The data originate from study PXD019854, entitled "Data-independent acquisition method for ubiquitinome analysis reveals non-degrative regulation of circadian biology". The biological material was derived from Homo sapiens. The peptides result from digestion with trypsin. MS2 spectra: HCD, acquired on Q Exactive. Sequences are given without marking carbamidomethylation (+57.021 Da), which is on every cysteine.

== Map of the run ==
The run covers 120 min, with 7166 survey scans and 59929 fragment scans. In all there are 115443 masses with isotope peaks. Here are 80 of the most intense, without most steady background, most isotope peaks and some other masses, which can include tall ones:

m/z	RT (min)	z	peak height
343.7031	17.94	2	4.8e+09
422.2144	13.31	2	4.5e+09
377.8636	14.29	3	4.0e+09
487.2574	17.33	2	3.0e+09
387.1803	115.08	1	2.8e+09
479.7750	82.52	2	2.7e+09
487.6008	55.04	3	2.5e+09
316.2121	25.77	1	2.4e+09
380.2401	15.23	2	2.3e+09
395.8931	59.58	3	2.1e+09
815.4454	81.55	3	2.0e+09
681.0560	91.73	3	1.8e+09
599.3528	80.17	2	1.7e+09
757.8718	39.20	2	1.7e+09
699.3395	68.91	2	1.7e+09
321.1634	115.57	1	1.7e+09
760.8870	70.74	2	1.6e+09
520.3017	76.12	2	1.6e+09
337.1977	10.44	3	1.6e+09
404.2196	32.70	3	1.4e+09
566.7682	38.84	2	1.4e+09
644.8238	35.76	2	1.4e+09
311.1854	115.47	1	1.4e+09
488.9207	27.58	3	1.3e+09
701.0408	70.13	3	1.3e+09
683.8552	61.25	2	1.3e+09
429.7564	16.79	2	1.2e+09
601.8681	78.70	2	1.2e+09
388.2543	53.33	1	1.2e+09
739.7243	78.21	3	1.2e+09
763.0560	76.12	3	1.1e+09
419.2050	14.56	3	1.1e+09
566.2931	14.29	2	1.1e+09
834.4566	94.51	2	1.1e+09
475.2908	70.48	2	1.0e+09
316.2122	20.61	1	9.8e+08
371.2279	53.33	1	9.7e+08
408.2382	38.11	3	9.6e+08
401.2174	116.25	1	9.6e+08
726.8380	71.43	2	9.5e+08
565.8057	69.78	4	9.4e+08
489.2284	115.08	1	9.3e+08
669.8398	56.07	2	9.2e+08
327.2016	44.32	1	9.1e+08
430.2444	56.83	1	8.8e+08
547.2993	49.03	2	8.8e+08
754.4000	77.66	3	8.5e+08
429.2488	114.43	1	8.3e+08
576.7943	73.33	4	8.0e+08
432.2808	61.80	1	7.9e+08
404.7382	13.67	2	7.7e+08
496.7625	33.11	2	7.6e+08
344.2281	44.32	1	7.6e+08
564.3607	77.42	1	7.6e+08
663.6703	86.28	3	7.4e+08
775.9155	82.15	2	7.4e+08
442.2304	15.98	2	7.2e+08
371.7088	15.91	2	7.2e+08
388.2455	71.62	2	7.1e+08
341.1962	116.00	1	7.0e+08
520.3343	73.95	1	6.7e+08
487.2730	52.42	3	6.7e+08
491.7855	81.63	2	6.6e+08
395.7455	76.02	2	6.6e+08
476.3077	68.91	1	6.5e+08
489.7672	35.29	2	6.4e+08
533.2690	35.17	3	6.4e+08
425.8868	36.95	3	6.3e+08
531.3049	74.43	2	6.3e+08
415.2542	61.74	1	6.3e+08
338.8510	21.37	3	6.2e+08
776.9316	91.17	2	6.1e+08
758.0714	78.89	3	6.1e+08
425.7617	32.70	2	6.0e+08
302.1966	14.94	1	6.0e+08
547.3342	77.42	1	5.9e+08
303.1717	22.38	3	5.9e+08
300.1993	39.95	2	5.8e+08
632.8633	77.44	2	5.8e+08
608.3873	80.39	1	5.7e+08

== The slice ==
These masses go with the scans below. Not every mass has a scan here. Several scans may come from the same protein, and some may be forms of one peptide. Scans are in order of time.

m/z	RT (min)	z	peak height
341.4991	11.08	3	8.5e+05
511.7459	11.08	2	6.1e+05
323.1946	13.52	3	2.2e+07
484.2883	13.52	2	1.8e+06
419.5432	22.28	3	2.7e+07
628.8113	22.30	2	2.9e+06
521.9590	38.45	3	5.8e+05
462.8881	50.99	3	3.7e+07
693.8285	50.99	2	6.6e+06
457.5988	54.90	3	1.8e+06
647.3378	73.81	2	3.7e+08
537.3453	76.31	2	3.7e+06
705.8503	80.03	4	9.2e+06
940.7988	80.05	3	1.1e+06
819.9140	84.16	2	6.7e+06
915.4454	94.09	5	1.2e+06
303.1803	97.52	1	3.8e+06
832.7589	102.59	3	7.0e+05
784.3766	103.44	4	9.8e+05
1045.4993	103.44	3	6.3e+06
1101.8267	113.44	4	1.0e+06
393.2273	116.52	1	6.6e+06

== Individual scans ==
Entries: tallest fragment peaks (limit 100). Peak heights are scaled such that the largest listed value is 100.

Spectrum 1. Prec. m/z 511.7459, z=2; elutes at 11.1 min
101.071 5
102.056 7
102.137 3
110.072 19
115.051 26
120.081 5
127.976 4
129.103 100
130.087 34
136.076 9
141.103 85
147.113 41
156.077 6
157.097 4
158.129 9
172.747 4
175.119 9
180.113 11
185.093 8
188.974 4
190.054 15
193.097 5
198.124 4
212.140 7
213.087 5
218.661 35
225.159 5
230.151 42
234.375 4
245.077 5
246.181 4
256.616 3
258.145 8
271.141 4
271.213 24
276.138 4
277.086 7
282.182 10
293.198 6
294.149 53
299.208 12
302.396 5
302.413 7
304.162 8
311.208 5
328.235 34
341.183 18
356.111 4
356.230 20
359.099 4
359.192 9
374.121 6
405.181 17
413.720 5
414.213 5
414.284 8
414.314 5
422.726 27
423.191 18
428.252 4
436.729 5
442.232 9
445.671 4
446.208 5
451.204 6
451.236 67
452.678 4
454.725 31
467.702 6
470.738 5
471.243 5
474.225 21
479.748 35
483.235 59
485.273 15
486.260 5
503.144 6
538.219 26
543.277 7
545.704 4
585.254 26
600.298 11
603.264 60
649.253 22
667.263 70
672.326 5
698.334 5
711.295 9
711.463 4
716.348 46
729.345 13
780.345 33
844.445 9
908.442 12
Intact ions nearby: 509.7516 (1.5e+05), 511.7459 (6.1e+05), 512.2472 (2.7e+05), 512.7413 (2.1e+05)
Matched peaks:
147.113  y1 +K
294.149  y2 +M[+15.9949]
423.191  y3 +E
538.219  y4 +D
667.263  y5 +E
780.345  y6 +L
356.230  b2 +K[+114.0429]L
485.273  b3 +E
600.298  b4 +D
729.345  b5 +E
129.103  y1-H2O
130.087  y1-NH3
230.151  y2-CH4SO
276.138  y2-H2O
359.192  y3-CH4SO
405.181  y3-H2O
603.264  y5-CH4SO
649.253  y5-H2O
716.348  y6-CH4SO
328.235  a2
479.748  prec-CH4SO(2+)
356.111  int. EDE-H2O
374.121  int. EDE
102.056  imm. E
Possible sequences:
#1 K[+114.0429]LEDEM[+15.9949]K: 0.99
Protein: Kinase D-interacting substrate of 220 kDa (KIDINS220, Q9ULH0)

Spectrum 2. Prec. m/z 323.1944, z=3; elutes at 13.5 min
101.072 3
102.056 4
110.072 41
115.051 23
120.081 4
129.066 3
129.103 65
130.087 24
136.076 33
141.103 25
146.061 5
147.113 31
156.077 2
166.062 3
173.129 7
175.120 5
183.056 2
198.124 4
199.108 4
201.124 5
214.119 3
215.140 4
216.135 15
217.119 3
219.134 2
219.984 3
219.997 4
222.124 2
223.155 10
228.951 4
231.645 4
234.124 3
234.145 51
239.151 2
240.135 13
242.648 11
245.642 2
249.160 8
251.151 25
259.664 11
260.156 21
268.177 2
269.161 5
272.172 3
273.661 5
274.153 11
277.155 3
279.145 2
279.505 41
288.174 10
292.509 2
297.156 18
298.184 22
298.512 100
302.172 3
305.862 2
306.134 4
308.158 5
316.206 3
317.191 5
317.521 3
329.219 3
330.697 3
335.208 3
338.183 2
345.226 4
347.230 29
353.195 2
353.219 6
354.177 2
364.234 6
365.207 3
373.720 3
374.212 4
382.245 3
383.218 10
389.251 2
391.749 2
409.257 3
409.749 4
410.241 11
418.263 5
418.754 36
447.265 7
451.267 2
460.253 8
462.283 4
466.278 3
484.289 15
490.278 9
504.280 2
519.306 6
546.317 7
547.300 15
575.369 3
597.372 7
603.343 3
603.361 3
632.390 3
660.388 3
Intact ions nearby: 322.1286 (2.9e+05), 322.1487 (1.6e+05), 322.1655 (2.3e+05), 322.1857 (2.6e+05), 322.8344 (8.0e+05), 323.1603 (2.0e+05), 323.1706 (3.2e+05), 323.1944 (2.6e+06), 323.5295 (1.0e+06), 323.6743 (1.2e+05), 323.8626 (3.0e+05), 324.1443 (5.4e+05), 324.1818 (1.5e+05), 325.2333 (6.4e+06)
Matched peaks:
147.113  y1 +K
234.145  y2 +S
347.230  y3 +I
597.372  y5 +IH
484.289  b3 +QK[+114.0429]I
242.648  b3(2+)
129.103  y1-H2O
130.087  y1-NH3
216.135  y2-H2O
217.119  y2-NH3
329.219  y3-H2O
353.195  b2-H2O
354.177  b2-NH3
466.278  b3-H2O
603.343  b4-H2O
302.172  b4-H2O(2+)
101.072  a1
317.191  prec-H2O(3+)
317.521  prec-NH3(3+)
338.183  int. HIS
364.234  int. IHI
451.267  int. IHIS
110.072  imm. H
Possible sequences:
#1 QK[+114.0429]IHISK: 0.99
Protein: Large ribosomal subunit protein uL16 (RPL10, P27635) (or a close relative)

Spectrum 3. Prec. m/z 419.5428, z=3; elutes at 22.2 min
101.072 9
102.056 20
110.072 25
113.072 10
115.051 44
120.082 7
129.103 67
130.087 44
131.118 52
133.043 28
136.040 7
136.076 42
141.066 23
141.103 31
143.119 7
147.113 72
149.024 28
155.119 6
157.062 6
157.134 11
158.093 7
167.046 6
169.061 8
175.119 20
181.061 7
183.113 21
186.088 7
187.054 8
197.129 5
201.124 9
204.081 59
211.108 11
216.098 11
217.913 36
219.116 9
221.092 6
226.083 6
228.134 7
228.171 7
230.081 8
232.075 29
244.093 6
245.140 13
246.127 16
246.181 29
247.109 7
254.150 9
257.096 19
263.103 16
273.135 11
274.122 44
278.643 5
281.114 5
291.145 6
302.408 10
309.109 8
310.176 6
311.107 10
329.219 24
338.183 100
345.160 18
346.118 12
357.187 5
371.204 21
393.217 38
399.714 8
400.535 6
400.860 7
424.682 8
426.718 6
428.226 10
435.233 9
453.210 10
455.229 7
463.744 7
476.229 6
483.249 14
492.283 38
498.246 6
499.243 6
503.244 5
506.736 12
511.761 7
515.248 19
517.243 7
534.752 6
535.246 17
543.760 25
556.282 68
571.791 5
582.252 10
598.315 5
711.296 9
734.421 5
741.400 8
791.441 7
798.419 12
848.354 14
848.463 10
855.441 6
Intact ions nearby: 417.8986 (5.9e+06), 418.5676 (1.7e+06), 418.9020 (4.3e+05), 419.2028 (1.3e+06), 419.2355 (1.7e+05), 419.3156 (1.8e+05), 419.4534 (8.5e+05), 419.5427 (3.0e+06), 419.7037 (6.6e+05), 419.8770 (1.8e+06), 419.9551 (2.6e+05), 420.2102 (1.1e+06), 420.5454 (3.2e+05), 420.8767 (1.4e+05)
Matched peaks:
147.113  y1 +K
246.181  y2 +V
393.217  y3 +M[+15.9949]
556.282  y4 +Y
278.643  y4(2+)
798.419  y5 +K[+114.0429]
399.714  y5(2+)
274.122  b2 +IC
345.160  b3 +A
129.103  y1-H2O
130.087  y1-NH3
228.171  y2-H2O
329.219  y3-CH4SO
492.283  y4-CH4SO
734.421  y5-CH4SO
848.463  y6-CH4SO
246.127  a2
346.118  int. CAN
428.226  int. ANK[+114.0429]
133.043  imm. C(cam)
136.076  imm. Y
Possible sequences:
#1 ICANK[+114.0429]YM[+15.9949]VK: 0.99
Protein: Large ribosomal subunit protein uL16 (RPL10, P27635) (or a close relative)

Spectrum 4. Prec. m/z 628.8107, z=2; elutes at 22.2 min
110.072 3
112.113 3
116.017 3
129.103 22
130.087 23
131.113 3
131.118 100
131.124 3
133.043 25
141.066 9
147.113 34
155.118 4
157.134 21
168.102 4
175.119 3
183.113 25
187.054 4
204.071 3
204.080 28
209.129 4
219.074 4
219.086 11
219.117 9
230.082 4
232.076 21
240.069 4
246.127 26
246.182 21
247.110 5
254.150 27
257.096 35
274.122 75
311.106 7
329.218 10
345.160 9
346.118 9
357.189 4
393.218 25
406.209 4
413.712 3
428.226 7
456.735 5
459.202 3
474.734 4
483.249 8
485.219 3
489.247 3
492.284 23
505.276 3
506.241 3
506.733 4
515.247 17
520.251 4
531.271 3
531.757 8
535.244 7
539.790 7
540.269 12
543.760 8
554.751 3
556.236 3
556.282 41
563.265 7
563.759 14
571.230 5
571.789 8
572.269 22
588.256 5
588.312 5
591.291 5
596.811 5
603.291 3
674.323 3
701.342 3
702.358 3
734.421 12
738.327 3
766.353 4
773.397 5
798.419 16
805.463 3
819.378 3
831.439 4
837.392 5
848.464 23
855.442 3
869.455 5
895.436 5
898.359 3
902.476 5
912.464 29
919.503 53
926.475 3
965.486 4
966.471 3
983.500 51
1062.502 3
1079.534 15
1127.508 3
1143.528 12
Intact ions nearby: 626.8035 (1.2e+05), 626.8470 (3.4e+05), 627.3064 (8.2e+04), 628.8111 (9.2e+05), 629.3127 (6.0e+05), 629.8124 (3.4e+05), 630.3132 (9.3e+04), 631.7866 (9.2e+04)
The same neutral mass as scan 3, in a different charge state and at about the same time. Shared peaks include that scan's b2, b3, y1, y2, y3, y4 and y5.
Matched peaks:
147.113  y1 +K
246.182  y2 +V
393.218  y3 +M[+15.9949]
556.282  y4 +Y
798.419  y5 +K[+114.0429]
912.464  y6 +N
456.735  y6(2+)
983.500  y7 +A
1143.528  y8 +C
572.269  y8(2+)
274.122  b2 +IC
345.160  b3 +A
459.202  b4 +N
701.342  b5 +K[+114.0429]
129.103  y1-H2O
130.087  y1-NH3
329.218  y3-CH4SO
492.284  y4-CH4SO
734.421  y5-CH4SO
848.464  y6-CH4SO
895.436  y6-NH3
919.503  y7-CH4SO
966.471  y7-NH3
1079.534  y8-CH4SO
540.269  y8-CH4SO(2+)
563.759  y8-NH3(2+)
246.127  a2
596.811  prec-CH4SO(2+)
346.118  int. CAN
428.226  int. ANK[+114.0429]
520.251  int. NK[+114.0429]Y
588.256  int. CANK[+114.0429]
591.291  int. ANK[+114.0429]Y
133.043  imm. C(cam)
Possible sequences:
#1 ICANK[+114.0429]YM[+15.9949]VK: 0.99
Protein: Large ribosomal subunit protein uL16 (RPL10, P27635) (or a close relative)

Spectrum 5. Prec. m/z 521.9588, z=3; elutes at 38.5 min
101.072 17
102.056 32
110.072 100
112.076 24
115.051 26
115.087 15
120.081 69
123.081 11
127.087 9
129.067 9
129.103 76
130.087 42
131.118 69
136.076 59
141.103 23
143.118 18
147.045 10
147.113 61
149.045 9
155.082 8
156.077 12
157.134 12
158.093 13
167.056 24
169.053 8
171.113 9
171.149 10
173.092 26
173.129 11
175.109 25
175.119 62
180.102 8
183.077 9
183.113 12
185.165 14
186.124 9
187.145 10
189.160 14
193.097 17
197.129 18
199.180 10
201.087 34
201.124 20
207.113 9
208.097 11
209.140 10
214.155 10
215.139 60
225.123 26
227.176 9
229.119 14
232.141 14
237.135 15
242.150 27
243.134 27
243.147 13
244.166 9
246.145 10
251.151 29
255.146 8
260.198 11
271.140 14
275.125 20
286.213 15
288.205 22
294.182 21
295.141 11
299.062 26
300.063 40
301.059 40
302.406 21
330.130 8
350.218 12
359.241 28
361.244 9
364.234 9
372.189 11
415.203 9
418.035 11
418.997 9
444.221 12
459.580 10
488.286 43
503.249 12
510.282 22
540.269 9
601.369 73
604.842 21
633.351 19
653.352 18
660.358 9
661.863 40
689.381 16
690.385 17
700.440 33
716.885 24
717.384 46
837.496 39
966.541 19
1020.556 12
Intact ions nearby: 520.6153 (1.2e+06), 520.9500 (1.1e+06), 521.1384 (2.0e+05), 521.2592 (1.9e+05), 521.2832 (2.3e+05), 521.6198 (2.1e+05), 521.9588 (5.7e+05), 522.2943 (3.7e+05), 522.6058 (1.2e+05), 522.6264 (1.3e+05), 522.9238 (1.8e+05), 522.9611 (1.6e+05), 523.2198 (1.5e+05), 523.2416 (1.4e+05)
Matched peaks:
175.119  y1 +R
288.205  y2 +L
359.241  y3 +A
488.286  y4 +E
601.369  y5 +I
700.440  y6 +V
837.496  y7 +H
966.541  y8 +E
604.842  y9(2+) +K[+114.0429]
661.863  y10(2+) +N
242.150  b2 +LQ
158.093  y1-NH3
653.352  y10-NH3(2+)
716.885  y11-H2O(2+)
717.384  y11-NH3(2+)
225.123  b2-NH3
214.155  a2
350.218  int. HVI
101.072  imm. Q
102.056  imm. E
110.072  imm. H
Possible sequences:
#1 LQNK[+114.0429]EHVIEALR: 0.99
Protein: Large ribosomal subunit protein uL16 (RPL10, P27635)

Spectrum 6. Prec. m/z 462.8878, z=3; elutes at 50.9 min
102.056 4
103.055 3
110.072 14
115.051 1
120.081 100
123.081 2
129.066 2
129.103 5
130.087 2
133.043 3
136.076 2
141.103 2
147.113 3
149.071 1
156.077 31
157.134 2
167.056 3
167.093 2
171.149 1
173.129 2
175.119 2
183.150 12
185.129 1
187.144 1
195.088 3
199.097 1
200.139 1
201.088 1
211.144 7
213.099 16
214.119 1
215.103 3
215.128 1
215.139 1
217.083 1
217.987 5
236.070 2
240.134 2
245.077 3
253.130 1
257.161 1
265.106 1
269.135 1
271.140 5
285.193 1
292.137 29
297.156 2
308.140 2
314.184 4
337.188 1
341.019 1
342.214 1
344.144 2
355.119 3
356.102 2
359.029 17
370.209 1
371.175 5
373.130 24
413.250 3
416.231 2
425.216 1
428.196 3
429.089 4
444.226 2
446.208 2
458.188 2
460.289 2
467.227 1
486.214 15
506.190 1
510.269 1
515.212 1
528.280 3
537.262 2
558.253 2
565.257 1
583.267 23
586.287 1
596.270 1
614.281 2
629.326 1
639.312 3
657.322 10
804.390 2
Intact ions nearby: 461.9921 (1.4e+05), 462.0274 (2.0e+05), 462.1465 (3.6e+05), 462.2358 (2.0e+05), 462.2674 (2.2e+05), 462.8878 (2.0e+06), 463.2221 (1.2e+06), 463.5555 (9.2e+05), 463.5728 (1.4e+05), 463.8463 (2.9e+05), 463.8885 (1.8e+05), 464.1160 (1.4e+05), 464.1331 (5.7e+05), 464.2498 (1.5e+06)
Matched peaks:
156.077  y1 +H
213.099  y2 +G
373.130  y3 +C
486.214  y4 +L
583.267  y5 +P
292.137  y5(2+)
314.184  b2 +AK[+114.0429]
413.250  b3 +V
528.280  b4 +D
657.322  b5 +E
804.390  b6 +F
195.088  y2-H2O
355.119  y3-H2O
297.156  b2-NH3
510.269  b4-H2O
639.312  b5-H2O
629.326  a5
183.150  int. PL-CO
211.144  int. PL
215.103  int. VD
217.083  int. DE-CO
245.077  int. DE
342.214  int. K[+114.0429]V
344.144  int. VDE
371.175  int. PLC
428.196  int. PLCG
586.287  int. K[+114.0429]VDE
102.056  imm. E
110.072  imm. H
120.081  imm. F
133.043  imm. C(cam)
Possible sequences:
#1 AK[+114.0429]VDEFPLCGH: 0.99
Protein: Large ribosomal subunit protein uL16 (RPL10, P27635)

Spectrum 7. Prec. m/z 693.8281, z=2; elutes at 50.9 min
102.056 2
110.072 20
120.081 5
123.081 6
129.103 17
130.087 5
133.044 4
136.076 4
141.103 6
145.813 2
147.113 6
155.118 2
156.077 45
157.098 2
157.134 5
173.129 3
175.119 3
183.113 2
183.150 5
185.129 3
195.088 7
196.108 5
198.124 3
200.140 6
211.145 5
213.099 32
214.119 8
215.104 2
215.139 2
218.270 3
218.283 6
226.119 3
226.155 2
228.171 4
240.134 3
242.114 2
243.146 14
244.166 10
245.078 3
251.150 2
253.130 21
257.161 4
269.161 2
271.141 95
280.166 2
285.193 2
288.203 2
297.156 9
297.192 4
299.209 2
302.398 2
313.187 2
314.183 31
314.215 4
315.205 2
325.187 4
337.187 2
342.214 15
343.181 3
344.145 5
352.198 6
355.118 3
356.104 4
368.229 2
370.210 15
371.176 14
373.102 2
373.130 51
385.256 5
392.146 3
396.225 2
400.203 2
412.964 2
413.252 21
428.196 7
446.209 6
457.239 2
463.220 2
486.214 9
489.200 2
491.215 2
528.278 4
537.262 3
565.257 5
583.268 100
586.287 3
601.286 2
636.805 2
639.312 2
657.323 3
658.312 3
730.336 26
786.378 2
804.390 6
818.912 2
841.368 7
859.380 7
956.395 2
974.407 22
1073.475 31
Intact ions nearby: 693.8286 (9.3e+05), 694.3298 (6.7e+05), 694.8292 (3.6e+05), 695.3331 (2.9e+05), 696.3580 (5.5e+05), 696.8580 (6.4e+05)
Same neutral mass as scan 6, at another charge and at about the same time. Shared peaks include that scan's b4, b5, b6, y1, y2, y3, y4 and y5.
Matched peaks:
156.077  y1 +H
213.099  y2 +G
373.130  y3 +C
486.214  y4 +L
583.268  y5 +P
730.336  y6 +F
859.380  y7 +E
974.407  y8 +D
1073.475  y9 +V
658.312  y10(2+) +K[+114.0429]
314.183  b2 +AK[+114.0429]
413.252  b3 +V
528.278  b4 +D
657.323  b5 +E
804.390  b6 +F
195.088  y2-H2O
355.118  y3-H2O
841.368  y7-H2O
956.395  y8-H2O
297.156  b2-NH3
396.225  b3-NH3
639.312  b5-H2O
786.378  b6-H2O
385.256  a3
183.150  int. PL-CO
211.145  int. PL
215.104  int. VD
245.078  int. DE
342.214  int. K[+114.0429]V
344.145  int. VDE
371.176  int. PLC
392.146  int. DEF
428.196  int. PLCG
457.239  int. K[+114.0429]VD
489.200  int. DEFP
491.215  int. VDEF
586.287  int. K[+114.0429]VDE
102.056  imm. E
110.072  imm. H
120.081  imm. F
133.044  imm. C(cam)
Possible sequences:
#1 AK[+114.0429]VDEFPLCGH: 0.99
Protein: Large ribosomal subunit protein uL16 (RPL10, P27635)

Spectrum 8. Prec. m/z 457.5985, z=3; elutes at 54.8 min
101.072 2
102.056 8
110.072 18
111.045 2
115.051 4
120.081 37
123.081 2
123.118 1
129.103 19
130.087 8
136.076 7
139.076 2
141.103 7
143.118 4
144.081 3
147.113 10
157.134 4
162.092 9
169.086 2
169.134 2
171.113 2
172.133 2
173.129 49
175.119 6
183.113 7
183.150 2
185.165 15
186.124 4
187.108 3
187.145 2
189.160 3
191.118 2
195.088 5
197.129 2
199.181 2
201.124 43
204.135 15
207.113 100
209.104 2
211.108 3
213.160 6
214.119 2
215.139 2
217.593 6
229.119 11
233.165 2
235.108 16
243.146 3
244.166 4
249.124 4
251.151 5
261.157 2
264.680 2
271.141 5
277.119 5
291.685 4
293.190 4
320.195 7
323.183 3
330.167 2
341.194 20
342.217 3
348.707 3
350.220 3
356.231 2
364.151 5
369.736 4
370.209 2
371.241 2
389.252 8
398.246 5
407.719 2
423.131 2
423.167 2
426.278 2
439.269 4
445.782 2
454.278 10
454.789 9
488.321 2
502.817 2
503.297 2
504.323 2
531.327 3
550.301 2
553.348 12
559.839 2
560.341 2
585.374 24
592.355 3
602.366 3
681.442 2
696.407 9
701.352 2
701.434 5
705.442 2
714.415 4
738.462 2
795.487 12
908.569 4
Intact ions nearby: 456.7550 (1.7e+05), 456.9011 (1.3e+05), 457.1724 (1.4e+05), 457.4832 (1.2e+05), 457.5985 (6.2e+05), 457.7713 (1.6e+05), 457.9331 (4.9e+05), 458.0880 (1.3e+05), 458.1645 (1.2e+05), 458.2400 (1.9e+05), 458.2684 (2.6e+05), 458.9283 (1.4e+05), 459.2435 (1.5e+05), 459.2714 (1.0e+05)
Matched peaks:
147.113  y1 +K
204.135  y2 +G
341.194  y3 +H
454.278  y4 +I
553.348  y5 +V
795.487  y6 +K[+114.0429]
398.246  y6(2+)
908.569  y7 +I
454.789  y7(2+)
504.323  y8(2+) +V
235.108  b2 +SF
364.151  b3 +E
129.103  y1-H2O
130.087  y1-NH3
186.124  y2-H2O
187.108  y2-NH3
323.183  y3-H2O
559.839  y9-H2O(2+)
207.113  a2
185.165  int. VI-CO
195.088  int. HG
201.124  int. EV-CO
211.108  int. EV-H2O
213.160  int. VI
229.119  int. EV
249.124  int. FE-CO
251.151  int. IH
277.119  int. FE
342.217  int. K[+114.0429]V
350.220  int. VIH
356.231  int. IK[+114.0429]
592.355  int. K[+114.0429]VIH
102.056  imm. E
110.072  imm. H
120.081  imm. F
560.341  y9-H2O(2+) isotope
Possible sequences:
#1 SFEVIK[+114.0429]VIHGK: 0.99
Protein: GTP-binding protein Rheb (RHEB, Q15382)

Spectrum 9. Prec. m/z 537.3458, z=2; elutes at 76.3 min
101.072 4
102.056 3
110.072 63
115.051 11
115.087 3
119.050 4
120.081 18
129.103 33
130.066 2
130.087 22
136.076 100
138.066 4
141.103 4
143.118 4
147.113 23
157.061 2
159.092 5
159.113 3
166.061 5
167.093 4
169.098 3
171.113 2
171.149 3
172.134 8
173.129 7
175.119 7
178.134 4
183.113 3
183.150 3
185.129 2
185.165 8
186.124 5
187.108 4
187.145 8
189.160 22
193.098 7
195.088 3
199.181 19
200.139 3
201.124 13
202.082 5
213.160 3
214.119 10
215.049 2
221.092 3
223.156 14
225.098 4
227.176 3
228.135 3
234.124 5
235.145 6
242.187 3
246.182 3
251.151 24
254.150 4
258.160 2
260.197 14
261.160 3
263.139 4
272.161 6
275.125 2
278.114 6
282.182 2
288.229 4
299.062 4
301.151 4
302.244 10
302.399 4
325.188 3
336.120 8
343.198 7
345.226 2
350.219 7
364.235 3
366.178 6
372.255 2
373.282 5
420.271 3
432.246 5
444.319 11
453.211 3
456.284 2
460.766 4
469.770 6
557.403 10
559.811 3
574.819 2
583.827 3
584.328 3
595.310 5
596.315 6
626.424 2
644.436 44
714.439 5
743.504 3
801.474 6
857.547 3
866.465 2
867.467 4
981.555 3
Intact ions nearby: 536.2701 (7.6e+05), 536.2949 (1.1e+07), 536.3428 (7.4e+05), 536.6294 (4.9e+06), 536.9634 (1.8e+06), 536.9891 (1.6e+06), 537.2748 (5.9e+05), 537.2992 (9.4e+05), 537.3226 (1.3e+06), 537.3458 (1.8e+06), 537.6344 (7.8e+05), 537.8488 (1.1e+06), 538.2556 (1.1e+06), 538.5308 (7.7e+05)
Matched peaks: none
Possible sequences: not identified

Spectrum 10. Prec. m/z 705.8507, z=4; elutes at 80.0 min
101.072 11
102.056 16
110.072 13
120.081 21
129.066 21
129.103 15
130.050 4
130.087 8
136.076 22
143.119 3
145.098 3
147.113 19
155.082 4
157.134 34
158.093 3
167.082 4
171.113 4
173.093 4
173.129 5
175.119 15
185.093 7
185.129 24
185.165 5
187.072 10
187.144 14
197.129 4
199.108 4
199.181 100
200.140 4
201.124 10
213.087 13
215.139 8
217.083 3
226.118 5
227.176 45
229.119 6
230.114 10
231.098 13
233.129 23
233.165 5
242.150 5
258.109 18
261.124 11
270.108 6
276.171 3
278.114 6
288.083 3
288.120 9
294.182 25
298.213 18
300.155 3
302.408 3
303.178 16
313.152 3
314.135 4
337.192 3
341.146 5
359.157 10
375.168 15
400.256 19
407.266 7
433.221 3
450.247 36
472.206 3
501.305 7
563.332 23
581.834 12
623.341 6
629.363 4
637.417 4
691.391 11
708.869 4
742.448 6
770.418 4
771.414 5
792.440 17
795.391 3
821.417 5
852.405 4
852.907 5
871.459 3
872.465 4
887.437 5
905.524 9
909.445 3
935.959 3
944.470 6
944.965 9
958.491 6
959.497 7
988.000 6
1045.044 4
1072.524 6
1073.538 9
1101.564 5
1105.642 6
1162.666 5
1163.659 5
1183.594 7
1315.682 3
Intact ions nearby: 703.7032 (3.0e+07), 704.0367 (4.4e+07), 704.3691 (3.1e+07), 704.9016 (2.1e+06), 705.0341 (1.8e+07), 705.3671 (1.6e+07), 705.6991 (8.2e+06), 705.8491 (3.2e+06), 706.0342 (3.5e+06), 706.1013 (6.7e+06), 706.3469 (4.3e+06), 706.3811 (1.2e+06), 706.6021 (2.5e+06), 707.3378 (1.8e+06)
Matched peaks:
175.119  y1 +R
303.178  y3 +GA
450.247  y4 +F
563.332  y5 +I
691.391  y6 +Q
792.440  y7 +T
905.524  y8 +L
1105.642  y10 +SI
988.000  y16(2+)
1101.564  y18(2+) +NI
821.417  y20(3+) +PY
129.066  b2 +AG
258.109  b3 +E
359.157  b4 +T
158.093  y1-NH3
433.221  y4-NH3
341.146  b4-H2O
101.072  a2
230.114  a3
270.108  int. GET-H2O
288.120  int. GET
375.168  int. PYN
102.056  imm. E
110.072  imm. H
120.081  imm. F
136.076  imm. Y
Possible sequences:
#1 AGETPYNIDCSHQK[+114.0429]SILTQIFGAR: 0.99
Protein: Kinase D-interacting substrate of 220 kDa (KIDINS220, Q9ULH0)

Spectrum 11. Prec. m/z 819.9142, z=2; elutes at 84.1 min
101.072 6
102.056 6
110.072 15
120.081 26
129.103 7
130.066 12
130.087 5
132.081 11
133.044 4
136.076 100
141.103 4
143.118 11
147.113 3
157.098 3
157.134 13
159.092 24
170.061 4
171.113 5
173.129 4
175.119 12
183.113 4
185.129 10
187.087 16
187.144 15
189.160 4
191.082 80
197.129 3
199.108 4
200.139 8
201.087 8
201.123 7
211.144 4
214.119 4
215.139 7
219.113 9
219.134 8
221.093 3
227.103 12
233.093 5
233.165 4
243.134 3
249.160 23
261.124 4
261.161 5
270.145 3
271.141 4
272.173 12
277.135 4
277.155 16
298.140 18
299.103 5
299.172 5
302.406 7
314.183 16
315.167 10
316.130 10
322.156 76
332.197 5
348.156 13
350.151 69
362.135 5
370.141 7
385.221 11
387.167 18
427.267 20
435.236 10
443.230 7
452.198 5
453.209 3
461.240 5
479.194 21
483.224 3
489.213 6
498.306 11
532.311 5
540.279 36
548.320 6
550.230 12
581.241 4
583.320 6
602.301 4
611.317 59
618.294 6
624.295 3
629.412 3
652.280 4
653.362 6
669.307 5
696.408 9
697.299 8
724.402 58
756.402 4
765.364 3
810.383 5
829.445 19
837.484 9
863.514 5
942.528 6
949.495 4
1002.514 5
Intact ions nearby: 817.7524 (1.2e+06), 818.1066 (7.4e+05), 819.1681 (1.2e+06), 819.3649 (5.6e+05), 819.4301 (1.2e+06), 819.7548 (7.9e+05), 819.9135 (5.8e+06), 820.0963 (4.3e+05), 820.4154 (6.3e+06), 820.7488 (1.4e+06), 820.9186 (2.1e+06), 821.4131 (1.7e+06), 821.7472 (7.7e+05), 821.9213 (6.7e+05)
Matched peaks:
219.134  y2 +IS
532.311  y4 +K[+114.0429]A
829.445  y7 +PEA
942.528  y8 +L
350.151  b2 +YW
479.194  b3 +E
550.230  b4 +A
697.299  b5 +F
810.383  b6 +L
201.123  y2-H2O
322.156  a2
669.307  a5
298.140  int. PEA
332.197  int. AFL
348.156  int. EAF
385.221  int. AK[+114.0429]A
387.167  int. WEA
427.267  int. K[+114.0429]AI
461.240  int. EAFL
498.306  int. AK[+114.0429]AI
540.279  int. PEAK[+114.0429]
611.317  int. PEAK[+114.0429]A
724.402  int. PEAK[+114.0429]AI
102.056  imm. E
120.081  imm. F
136.076  imm. Y
159.092  imm. W
Possible sequences:
#1 YWEAFLPEAK[+114.0429]AIS: 0.99
Protein: Sorting nexin-1 (SNX1, Q13596)

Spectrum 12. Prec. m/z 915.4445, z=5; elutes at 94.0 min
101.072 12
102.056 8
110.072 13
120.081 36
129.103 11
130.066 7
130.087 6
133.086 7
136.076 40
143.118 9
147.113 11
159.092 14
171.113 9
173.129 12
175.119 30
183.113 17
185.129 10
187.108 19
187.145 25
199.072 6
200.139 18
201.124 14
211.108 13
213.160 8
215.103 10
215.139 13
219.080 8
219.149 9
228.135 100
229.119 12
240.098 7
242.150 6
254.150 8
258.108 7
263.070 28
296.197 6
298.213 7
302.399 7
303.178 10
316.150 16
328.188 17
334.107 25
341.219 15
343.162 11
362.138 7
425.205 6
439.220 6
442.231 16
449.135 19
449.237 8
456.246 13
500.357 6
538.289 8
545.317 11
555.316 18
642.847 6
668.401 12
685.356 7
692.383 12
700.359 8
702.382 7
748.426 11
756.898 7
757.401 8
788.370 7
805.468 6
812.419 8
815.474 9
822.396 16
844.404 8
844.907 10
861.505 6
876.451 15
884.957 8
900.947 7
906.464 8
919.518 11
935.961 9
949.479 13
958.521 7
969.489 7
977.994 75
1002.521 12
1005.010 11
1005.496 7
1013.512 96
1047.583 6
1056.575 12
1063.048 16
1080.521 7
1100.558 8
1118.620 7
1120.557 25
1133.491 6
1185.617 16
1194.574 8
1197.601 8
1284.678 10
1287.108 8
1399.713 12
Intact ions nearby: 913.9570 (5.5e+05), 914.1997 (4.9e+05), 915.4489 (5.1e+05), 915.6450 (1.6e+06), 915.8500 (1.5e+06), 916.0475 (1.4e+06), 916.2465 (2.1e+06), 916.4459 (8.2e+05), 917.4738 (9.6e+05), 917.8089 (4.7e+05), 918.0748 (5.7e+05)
Matched peaks:
175.119  y1 +R
303.178  y2 +Q
545.317  y3 +K[+114.0429]
692.383  y4 +F
805.468  y5 +L
919.518  y6 +N
1056.575  y7 +H
1185.617  y8 +E
1284.678  y9 +V
642.847  y9(2+)
1399.713  y10 +D
700.359  y10(2+)
756.898  y11(2+) +L
884.957  y13(2+) +QQ
949.479  y14(2+) +E
977.994  y15(2+) +G
1013.512  y16(2+) +A
1063.048  y17(2+) +V
1120.557  y18(2+) +D
1287.108  y21(2+) +DAM[+15.9949]
228.135  b2 +IN
341.219  b3 +I
456.246  b4 +D
555.316  b5 +V
668.401  b6 +L
815.474  b7 +F
844.404  b14(2+)
900.947  b15(2+) +L
812.419  y12-NH3(2+)
876.451  y13-NH3(2+)
969.489  y15-NH3(2+)
211.108  b2-NH3
439.220  b4-NH3
538.289  b5-NH3
200.139  a2
143.118  int. VA-CO
171.113  int. VA
173.129  int. LS-CO
183.113  int. LS-H2O
187.108  int. DV-CO
201.124  int. LS
213.160  int. VL
215.103  int. DV
219.080  int. AM[+15.9949]
229.119  int. ID
240.098  int. EQ-H2O
242.150  int. QL
258.108  int. EQ
263.070  int. M[+15.9949]D
316.150  int. SID
328.188  int. IDV
334.107  int. DAM[+15.9949]
343.162  int. NID
362.138  int. M[+15.9949]DV
442.231  int. NIDV
449.135  int. DAM[+15.9949]D
101.072  imm. Q
102.056  imm. E
110.072  imm. H
120.081  imm. F
136.076  imm. Y
757.401  y11(2+) isotope
844.907  b14(2+) isotope
Possible sequences:
#1 INIDVLFPHM[+15.9949]PCAYLSIDAM[+15.9949]DVAGEQQLDVEHNLFK[+114.0429]QR: 0.99
Protein: Endoplasmic reticulum-Golgi intermediate compartment protein 3 (ERGIC3, Q9Y282)

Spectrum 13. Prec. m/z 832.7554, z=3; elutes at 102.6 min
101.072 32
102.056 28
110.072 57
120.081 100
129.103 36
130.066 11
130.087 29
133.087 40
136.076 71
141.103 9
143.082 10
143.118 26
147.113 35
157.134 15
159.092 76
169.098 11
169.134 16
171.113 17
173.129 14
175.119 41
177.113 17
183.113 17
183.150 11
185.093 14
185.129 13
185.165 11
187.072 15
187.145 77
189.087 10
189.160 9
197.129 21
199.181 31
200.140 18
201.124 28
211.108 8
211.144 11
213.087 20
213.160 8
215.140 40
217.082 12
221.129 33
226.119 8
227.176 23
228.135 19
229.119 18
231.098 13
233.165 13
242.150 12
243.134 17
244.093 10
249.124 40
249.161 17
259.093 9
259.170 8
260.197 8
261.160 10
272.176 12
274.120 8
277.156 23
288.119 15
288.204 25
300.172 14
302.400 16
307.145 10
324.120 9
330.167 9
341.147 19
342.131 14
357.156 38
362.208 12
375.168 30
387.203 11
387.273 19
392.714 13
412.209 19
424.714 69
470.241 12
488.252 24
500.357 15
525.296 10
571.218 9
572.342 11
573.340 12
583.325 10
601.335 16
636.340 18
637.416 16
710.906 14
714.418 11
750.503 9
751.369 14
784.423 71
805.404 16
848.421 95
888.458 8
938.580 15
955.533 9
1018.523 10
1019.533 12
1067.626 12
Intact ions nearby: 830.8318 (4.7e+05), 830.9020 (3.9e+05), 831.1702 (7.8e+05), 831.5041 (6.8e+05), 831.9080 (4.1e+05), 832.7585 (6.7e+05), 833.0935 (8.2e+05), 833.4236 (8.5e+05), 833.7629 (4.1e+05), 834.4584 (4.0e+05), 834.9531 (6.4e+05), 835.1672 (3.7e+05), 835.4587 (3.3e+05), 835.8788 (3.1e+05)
Matched peaks:
147.113  y1 +K
260.197  y2 +L
636.340  y5 +QM[+15.9949]T
751.369  y6 +D
848.421  y7 +P
424.714  y7(2+)
1018.523  y9 +GI
189.087  b2 +TS
375.168  b3 +W
488.252  b4 +L
601.335  b5 +I
714.418  b6 +L
129.103  y1-H2O
130.087  y1-NH3
572.342  y5-CH4SO
784.423  y7-CH4SO
392.714  y7-CH4SO(2+)
357.156  b3-H2O
470.241  b4-H2O
583.325  b5-H2O
573.340  a5
288.119  int. TEG
341.147  int. PDQ
387.203  int. SWL
101.072  imm. Q
102.056  imm. E
136.076  imm. Y
159.092  imm. W
1019.533  y9 isotope
Possible sequences:
#1 TSWLILYLEETEGIPDQM[+15.9949]TLK: 0.99
Protein: Kinase D-interacting substrate of 220 kDa (KIDINS220, Q9ULH0)

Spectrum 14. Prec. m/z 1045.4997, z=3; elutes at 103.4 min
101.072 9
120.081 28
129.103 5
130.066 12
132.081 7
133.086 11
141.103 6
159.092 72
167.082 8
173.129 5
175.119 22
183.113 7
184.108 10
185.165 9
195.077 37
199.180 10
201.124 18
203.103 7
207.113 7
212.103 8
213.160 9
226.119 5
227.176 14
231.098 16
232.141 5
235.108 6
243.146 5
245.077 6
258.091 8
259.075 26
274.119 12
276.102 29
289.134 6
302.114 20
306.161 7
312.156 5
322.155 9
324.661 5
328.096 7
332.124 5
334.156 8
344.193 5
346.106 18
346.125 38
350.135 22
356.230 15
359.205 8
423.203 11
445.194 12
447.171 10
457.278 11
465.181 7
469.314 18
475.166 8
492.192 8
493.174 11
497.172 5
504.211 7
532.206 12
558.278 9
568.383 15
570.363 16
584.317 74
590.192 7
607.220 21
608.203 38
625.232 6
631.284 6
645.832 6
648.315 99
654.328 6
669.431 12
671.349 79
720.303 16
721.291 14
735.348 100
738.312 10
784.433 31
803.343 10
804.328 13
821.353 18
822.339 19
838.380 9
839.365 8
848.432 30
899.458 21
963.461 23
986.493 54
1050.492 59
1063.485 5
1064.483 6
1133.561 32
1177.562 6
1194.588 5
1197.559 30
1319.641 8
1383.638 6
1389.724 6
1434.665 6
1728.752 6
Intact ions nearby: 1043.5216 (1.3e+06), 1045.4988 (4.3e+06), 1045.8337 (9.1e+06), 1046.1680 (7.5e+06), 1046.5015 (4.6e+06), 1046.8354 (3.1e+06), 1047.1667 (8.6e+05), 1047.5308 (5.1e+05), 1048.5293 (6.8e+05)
Matched peaks:
175.119  y1 +R
322.155  y2 +M[+15.9949]
423.203  y3 +T
212.103  y3(2+)
648.315  y5 +PQ
324.661  y5(2+)
735.348  y6 +S
848.432  y7 +I
963.461  y8 +D
1050.492  y9 +S
1197.559  y10 +F
1383.638  y11 +W
1728.752  y14 +TED
276.102  b2 +QM[+15.9949]
625.232  b5 +SFD
738.312  b6 +L
839.365  b7 +T
1194.588  b9 +K[+114.0429]L
359.205  y3-CH4SO
203.103  y3-H2O(2+)
584.317  y5-CH4SO
631.284  y5-NH3
671.349  y6-CH4SO
784.433  y7-CH4SO
899.458  y8-CH4SO
986.493  y9-CH4SO
1133.561  y10-CH4SO
1319.641  y11-CH4SO
1434.665  y12-CH4SO
258.091  b2-H2O
259.075  b2-NH3
346.106  b3-NH3
492.192  b4-H2O
493.174  b4-NH3
607.220  b5-H2O
608.203  b5-NH3
720.303  b6-H2O
721.291  b6-NH3
821.353  b7-H2O
822.339  b7-NH3
1063.485  b8-H2O
1064.483  b8-NH3
1177.562  b9-NH3
645.832  b10-NH3(2+)
1389.724  b11-NH3
101.072  a1
173.129  int. VT-CO
183.113  int. VT-H2O
185.165  int. LV-CO
199.180  int. LL-CO
201.124  int. VT
207.113  int. SF-CO
213.160  int. LV
226.119  int. PQ
227.176  int. LL
231.098  int. TE
235.108  int. SF
245.077  int. ED
274.119  int. DW-CO
302.114  int. DW
306.161  int. WF-CO
332.124  int. SFD-H2O
334.156  int. WF
344.193  int. TK[+114.0429]
346.125  int. TED
350.135  int. SFD
356.230  int. K[+114.0429]L
445.194  int. VTED
457.278  int. LTK[+114.0429]
469.314  int. K[+114.0429]LL
497.172  int. M[+15.9949]SFD
532.206  int. TEDW
568.383  int. K[+114.0429]LLV
570.363  int. LTK[+114.0429]L
120.081  imm. F
159.092  imm. W
Possible sequences:
#1 QM[+15.9949]SFDLTK[+114.0429]LLVTEDWFSDISPQTM[+15.9949]R: 0.99
Protein: Kinase D-interacting substrate of 220 kDa (KIDINS220, Q9ULH0)

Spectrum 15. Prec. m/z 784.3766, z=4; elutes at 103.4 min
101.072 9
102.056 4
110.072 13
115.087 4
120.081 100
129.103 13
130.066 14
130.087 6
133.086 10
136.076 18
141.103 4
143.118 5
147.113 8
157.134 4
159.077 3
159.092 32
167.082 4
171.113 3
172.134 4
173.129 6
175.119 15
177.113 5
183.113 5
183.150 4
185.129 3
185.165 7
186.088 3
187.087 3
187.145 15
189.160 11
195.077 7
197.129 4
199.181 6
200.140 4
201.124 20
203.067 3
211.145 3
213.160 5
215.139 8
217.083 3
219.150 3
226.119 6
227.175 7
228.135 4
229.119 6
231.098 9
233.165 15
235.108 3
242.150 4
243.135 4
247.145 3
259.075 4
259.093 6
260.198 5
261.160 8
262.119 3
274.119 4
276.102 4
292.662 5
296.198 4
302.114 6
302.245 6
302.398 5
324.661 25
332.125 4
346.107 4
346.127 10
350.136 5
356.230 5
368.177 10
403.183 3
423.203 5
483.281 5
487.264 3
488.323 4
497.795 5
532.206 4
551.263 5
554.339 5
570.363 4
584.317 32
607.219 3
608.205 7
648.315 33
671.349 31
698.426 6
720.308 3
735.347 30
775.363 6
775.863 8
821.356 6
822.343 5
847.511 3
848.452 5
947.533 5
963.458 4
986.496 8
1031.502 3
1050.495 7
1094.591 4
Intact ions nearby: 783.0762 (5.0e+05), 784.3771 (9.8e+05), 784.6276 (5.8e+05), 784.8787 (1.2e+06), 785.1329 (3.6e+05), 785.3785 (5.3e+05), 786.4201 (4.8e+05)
The same neutral mass as scan 14, at another charge and at about the same time. Shared peaks include scan 14's b2, y1, y3, y5, y5(2+), y6, y8 and y9.
Matched peaks:
175.119  y1 +R
423.203  y3 +TM[+15.9949]
551.263  y4 +Q
648.315  y5 +P
324.661  y5(2+)
735.347  y6 +S
368.177  y6(2+)
963.458  y8 +DI
1050.495  y9 +S
276.102  b2 +QM[+15.9949]
487.264  y4-CH4SO
584.317  y5-CH4SO
292.662  y5-CH4SO(2+)
671.349  y6-CH4SO
986.496  y9-CH4SO
259.075  b2-NH3
346.107  b3-NH3
607.219  b5-H2O
608.205  b5-NH3
720.308  b6-H2O
775.363  b7-CH4SO
821.356  b7-H2O
822.343  b7-NH3
101.072  a1
332.125  int. SFD-H2O
346.127  int. TED
350.136  int. SFD
403.183  int. SDIS
532.206  int. TEDW
570.363  int. LTK[+114.0429]L
102.056  imm. E
120.081  imm. F
159.092  imm. W
Possible sequences:
#1 QM[+15.9949]SFDLTK[+114.0429]LLVTEDWFSDISPQTM[+15.9949]R: 0.90
Protein: Kinase D-interacting substrate of 220 kDa (KIDINS220, Q9ULH0)

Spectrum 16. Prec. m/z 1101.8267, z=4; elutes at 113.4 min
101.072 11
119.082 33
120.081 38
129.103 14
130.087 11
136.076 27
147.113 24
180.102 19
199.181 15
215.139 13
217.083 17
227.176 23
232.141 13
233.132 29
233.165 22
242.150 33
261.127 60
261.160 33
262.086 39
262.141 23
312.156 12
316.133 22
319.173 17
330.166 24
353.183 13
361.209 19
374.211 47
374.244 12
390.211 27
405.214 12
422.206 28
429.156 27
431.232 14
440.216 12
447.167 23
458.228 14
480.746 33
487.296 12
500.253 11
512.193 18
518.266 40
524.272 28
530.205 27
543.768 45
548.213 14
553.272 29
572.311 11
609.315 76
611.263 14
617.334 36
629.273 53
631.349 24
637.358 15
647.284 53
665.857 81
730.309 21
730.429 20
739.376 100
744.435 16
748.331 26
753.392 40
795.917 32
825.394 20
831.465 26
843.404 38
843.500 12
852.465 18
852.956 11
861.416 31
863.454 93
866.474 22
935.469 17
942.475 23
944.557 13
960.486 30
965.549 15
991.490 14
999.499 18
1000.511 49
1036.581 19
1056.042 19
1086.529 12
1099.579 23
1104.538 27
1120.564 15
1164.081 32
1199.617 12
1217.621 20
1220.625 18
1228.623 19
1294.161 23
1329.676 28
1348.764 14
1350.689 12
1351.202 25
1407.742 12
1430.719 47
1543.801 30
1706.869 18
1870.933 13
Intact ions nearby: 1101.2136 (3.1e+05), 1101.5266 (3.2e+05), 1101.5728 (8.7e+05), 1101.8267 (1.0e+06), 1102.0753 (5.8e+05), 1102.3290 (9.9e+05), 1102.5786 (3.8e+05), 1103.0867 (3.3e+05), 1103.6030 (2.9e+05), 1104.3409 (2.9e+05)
Matched peaks:
147.113  y1 +K
262.141  y2 +D
361.209  y3 +V
524.272  y4 +Y
637.358  y5 +L
863.454  y7 +PE
1000.511  y8 +H
1099.579  y9 +V
1228.623  y10 +E
1329.676  y11 +T
1430.719  y12 +T
1543.801  y13 +L
1706.869  y14 +Y
935.469  y15(2+) +Y
999.499  y16(2+) +Q
1056.042  y17(2+) +L
1120.564  y18(2+) +E
1164.081  y19(2+) +S
1220.625  y20(2+) +L
1294.161  y21(2+) +F
1350.689  y22(2+) +L
262.086  b2 +TC
447.167  b5 +GGA
548.213  b6 +T
647.284  b7 +V
748.331  b8 +T
861.416  b9 +I
960.486  b10 +V
1104.538  b12 +SG
1217.621  b13 +L
129.103  y1-H2O
130.087  y1-NH3
429.156  b5-H2O
530.205  b6-H2O
629.273  b7-H2O
843.404  b9-H2O
942.475  b10-H2O
1086.529  b12-H2O
1199.617  b13-H2O
199.181  int. LL-CO
215.139  int. TI
217.083  int. SE
227.176  int. LL
233.132  int. LM[+15.9949]-CO
233.165  int. LF-CO
242.150  int. LQ
261.127  int. LM[+15.9949]
261.160  int. LF
312.156  int. LSE-H2O
330.166  int. LSE
374.211  int. LLM[+15.9949]
374.244  int. LLF
405.214  int. LQY
431.232  int. GLLM[+15.9949]
440.216  int. YYL
458.228  int. SELQ
487.296  int. LLM[+15.9949]L
101.072  imm. Q
120.081  imm. F
136.076  imm. Y
1351.202  y22(2+) isotope
Possible sequences:
#1 TCGGATVTIVSGLLM[+15.9949]LLLFLSELQYYLTTEVHPELYVDK picked at isotope +1: 0.99
Protein: Endoplasmic reticulum-Golgi intermediate compartment protein 3 (ERGIC3, Q9Y282)

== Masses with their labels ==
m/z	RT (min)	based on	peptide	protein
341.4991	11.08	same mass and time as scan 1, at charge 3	K[+114.0429]LEDEM[+15.9949]K	KIDINS220
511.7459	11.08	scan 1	K[+114.0429]LEDEM[+15.9949]K	KIDINS220
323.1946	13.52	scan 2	QK[+114.0429]IHISK	RPL10 (or a close relative)
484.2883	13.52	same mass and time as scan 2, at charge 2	QK[+114.0429]IHISK	RPL10 (or a close relative)
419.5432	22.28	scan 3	ICANK[+114.0429]YM[+15.9949]VK	RPL10 (or a close relative)
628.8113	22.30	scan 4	ICANK[+114.0429]YM[+15.9949]VK	RPL10 (or a close relative)
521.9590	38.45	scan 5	LQNK[+114.0429]EHVIEALR	RPL10
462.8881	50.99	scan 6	AK[+114.0429]VDEFPLCGH	RPL10
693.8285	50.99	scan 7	AK[+114.0429]VDEFPLCGH	RPL10
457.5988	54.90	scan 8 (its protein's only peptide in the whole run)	SFEVIK[+114.0429]VIHGK	RHEB (rests on one peptide)
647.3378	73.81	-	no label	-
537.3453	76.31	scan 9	no label	-
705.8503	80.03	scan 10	AGETPYNIDCSHQK[+114.0429]SILTQIFGAR	KIDINS220
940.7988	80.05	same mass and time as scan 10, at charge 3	AGETPYNIDCSHQK[+114.0429]SILTQIFGAR	KIDINS220
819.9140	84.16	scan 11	YWEAFLPEAK[+114.0429]AIS	SNX1
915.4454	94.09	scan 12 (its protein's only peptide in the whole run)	INIDVLFPHM[+15.9949]PCAYLSIDAM[+15.9949]DVAGEQQLDVEHNLFK[+114.0429]QR	ERGIC3 (rests on one peptide)
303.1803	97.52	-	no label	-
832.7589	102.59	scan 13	TSWLILYLEETEGIPDQM[+15.9949]TLK	KIDINS220
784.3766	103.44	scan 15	QM[+15.9949]SFDLTK[+114.0429]LLVTEDWFSDISPQTM[+15.9949]R	KIDINS220
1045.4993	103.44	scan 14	QM[+15.9949]SFDLTK[+114.0429]LLVTEDWFSDISPQTM[+15.9949]R	KIDINS220
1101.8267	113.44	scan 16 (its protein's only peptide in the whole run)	TCGGATVTIVSGLLM[+15.9949]LLLFLSELQYYLTTEVHPELYVDK picked at isotope +1	ERGIC3 (rests on one peptide)
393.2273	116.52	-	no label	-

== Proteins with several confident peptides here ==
- Scans 1, 10, 13, 14 and 15: 4 peptides of Kinase D-interacting substrate of 220 kDa (KIDINS220, Q9ULH0). These scans cover residues 403-426, 478-484, 916-940 and 979-999 of its 1771 residues.
- Scans 2, 3, 4, 5, 6 and 7: 4 peptides of Large ribosomal subunit protein uL16 (RPL10, P27635). These scans cover residues 41-51, 70-78, 142-153 and 163-169 of its 214 residues. 2 of the peptides could also come from a close relative.
- Scans 12 and 16: 2 peptides of Endoplasmic reticulum-Golgi intermediate compartment protein 3 (ERGIC3, Q9Y282). These scans cover residues 24-62 and 70-107 of its 383 residues.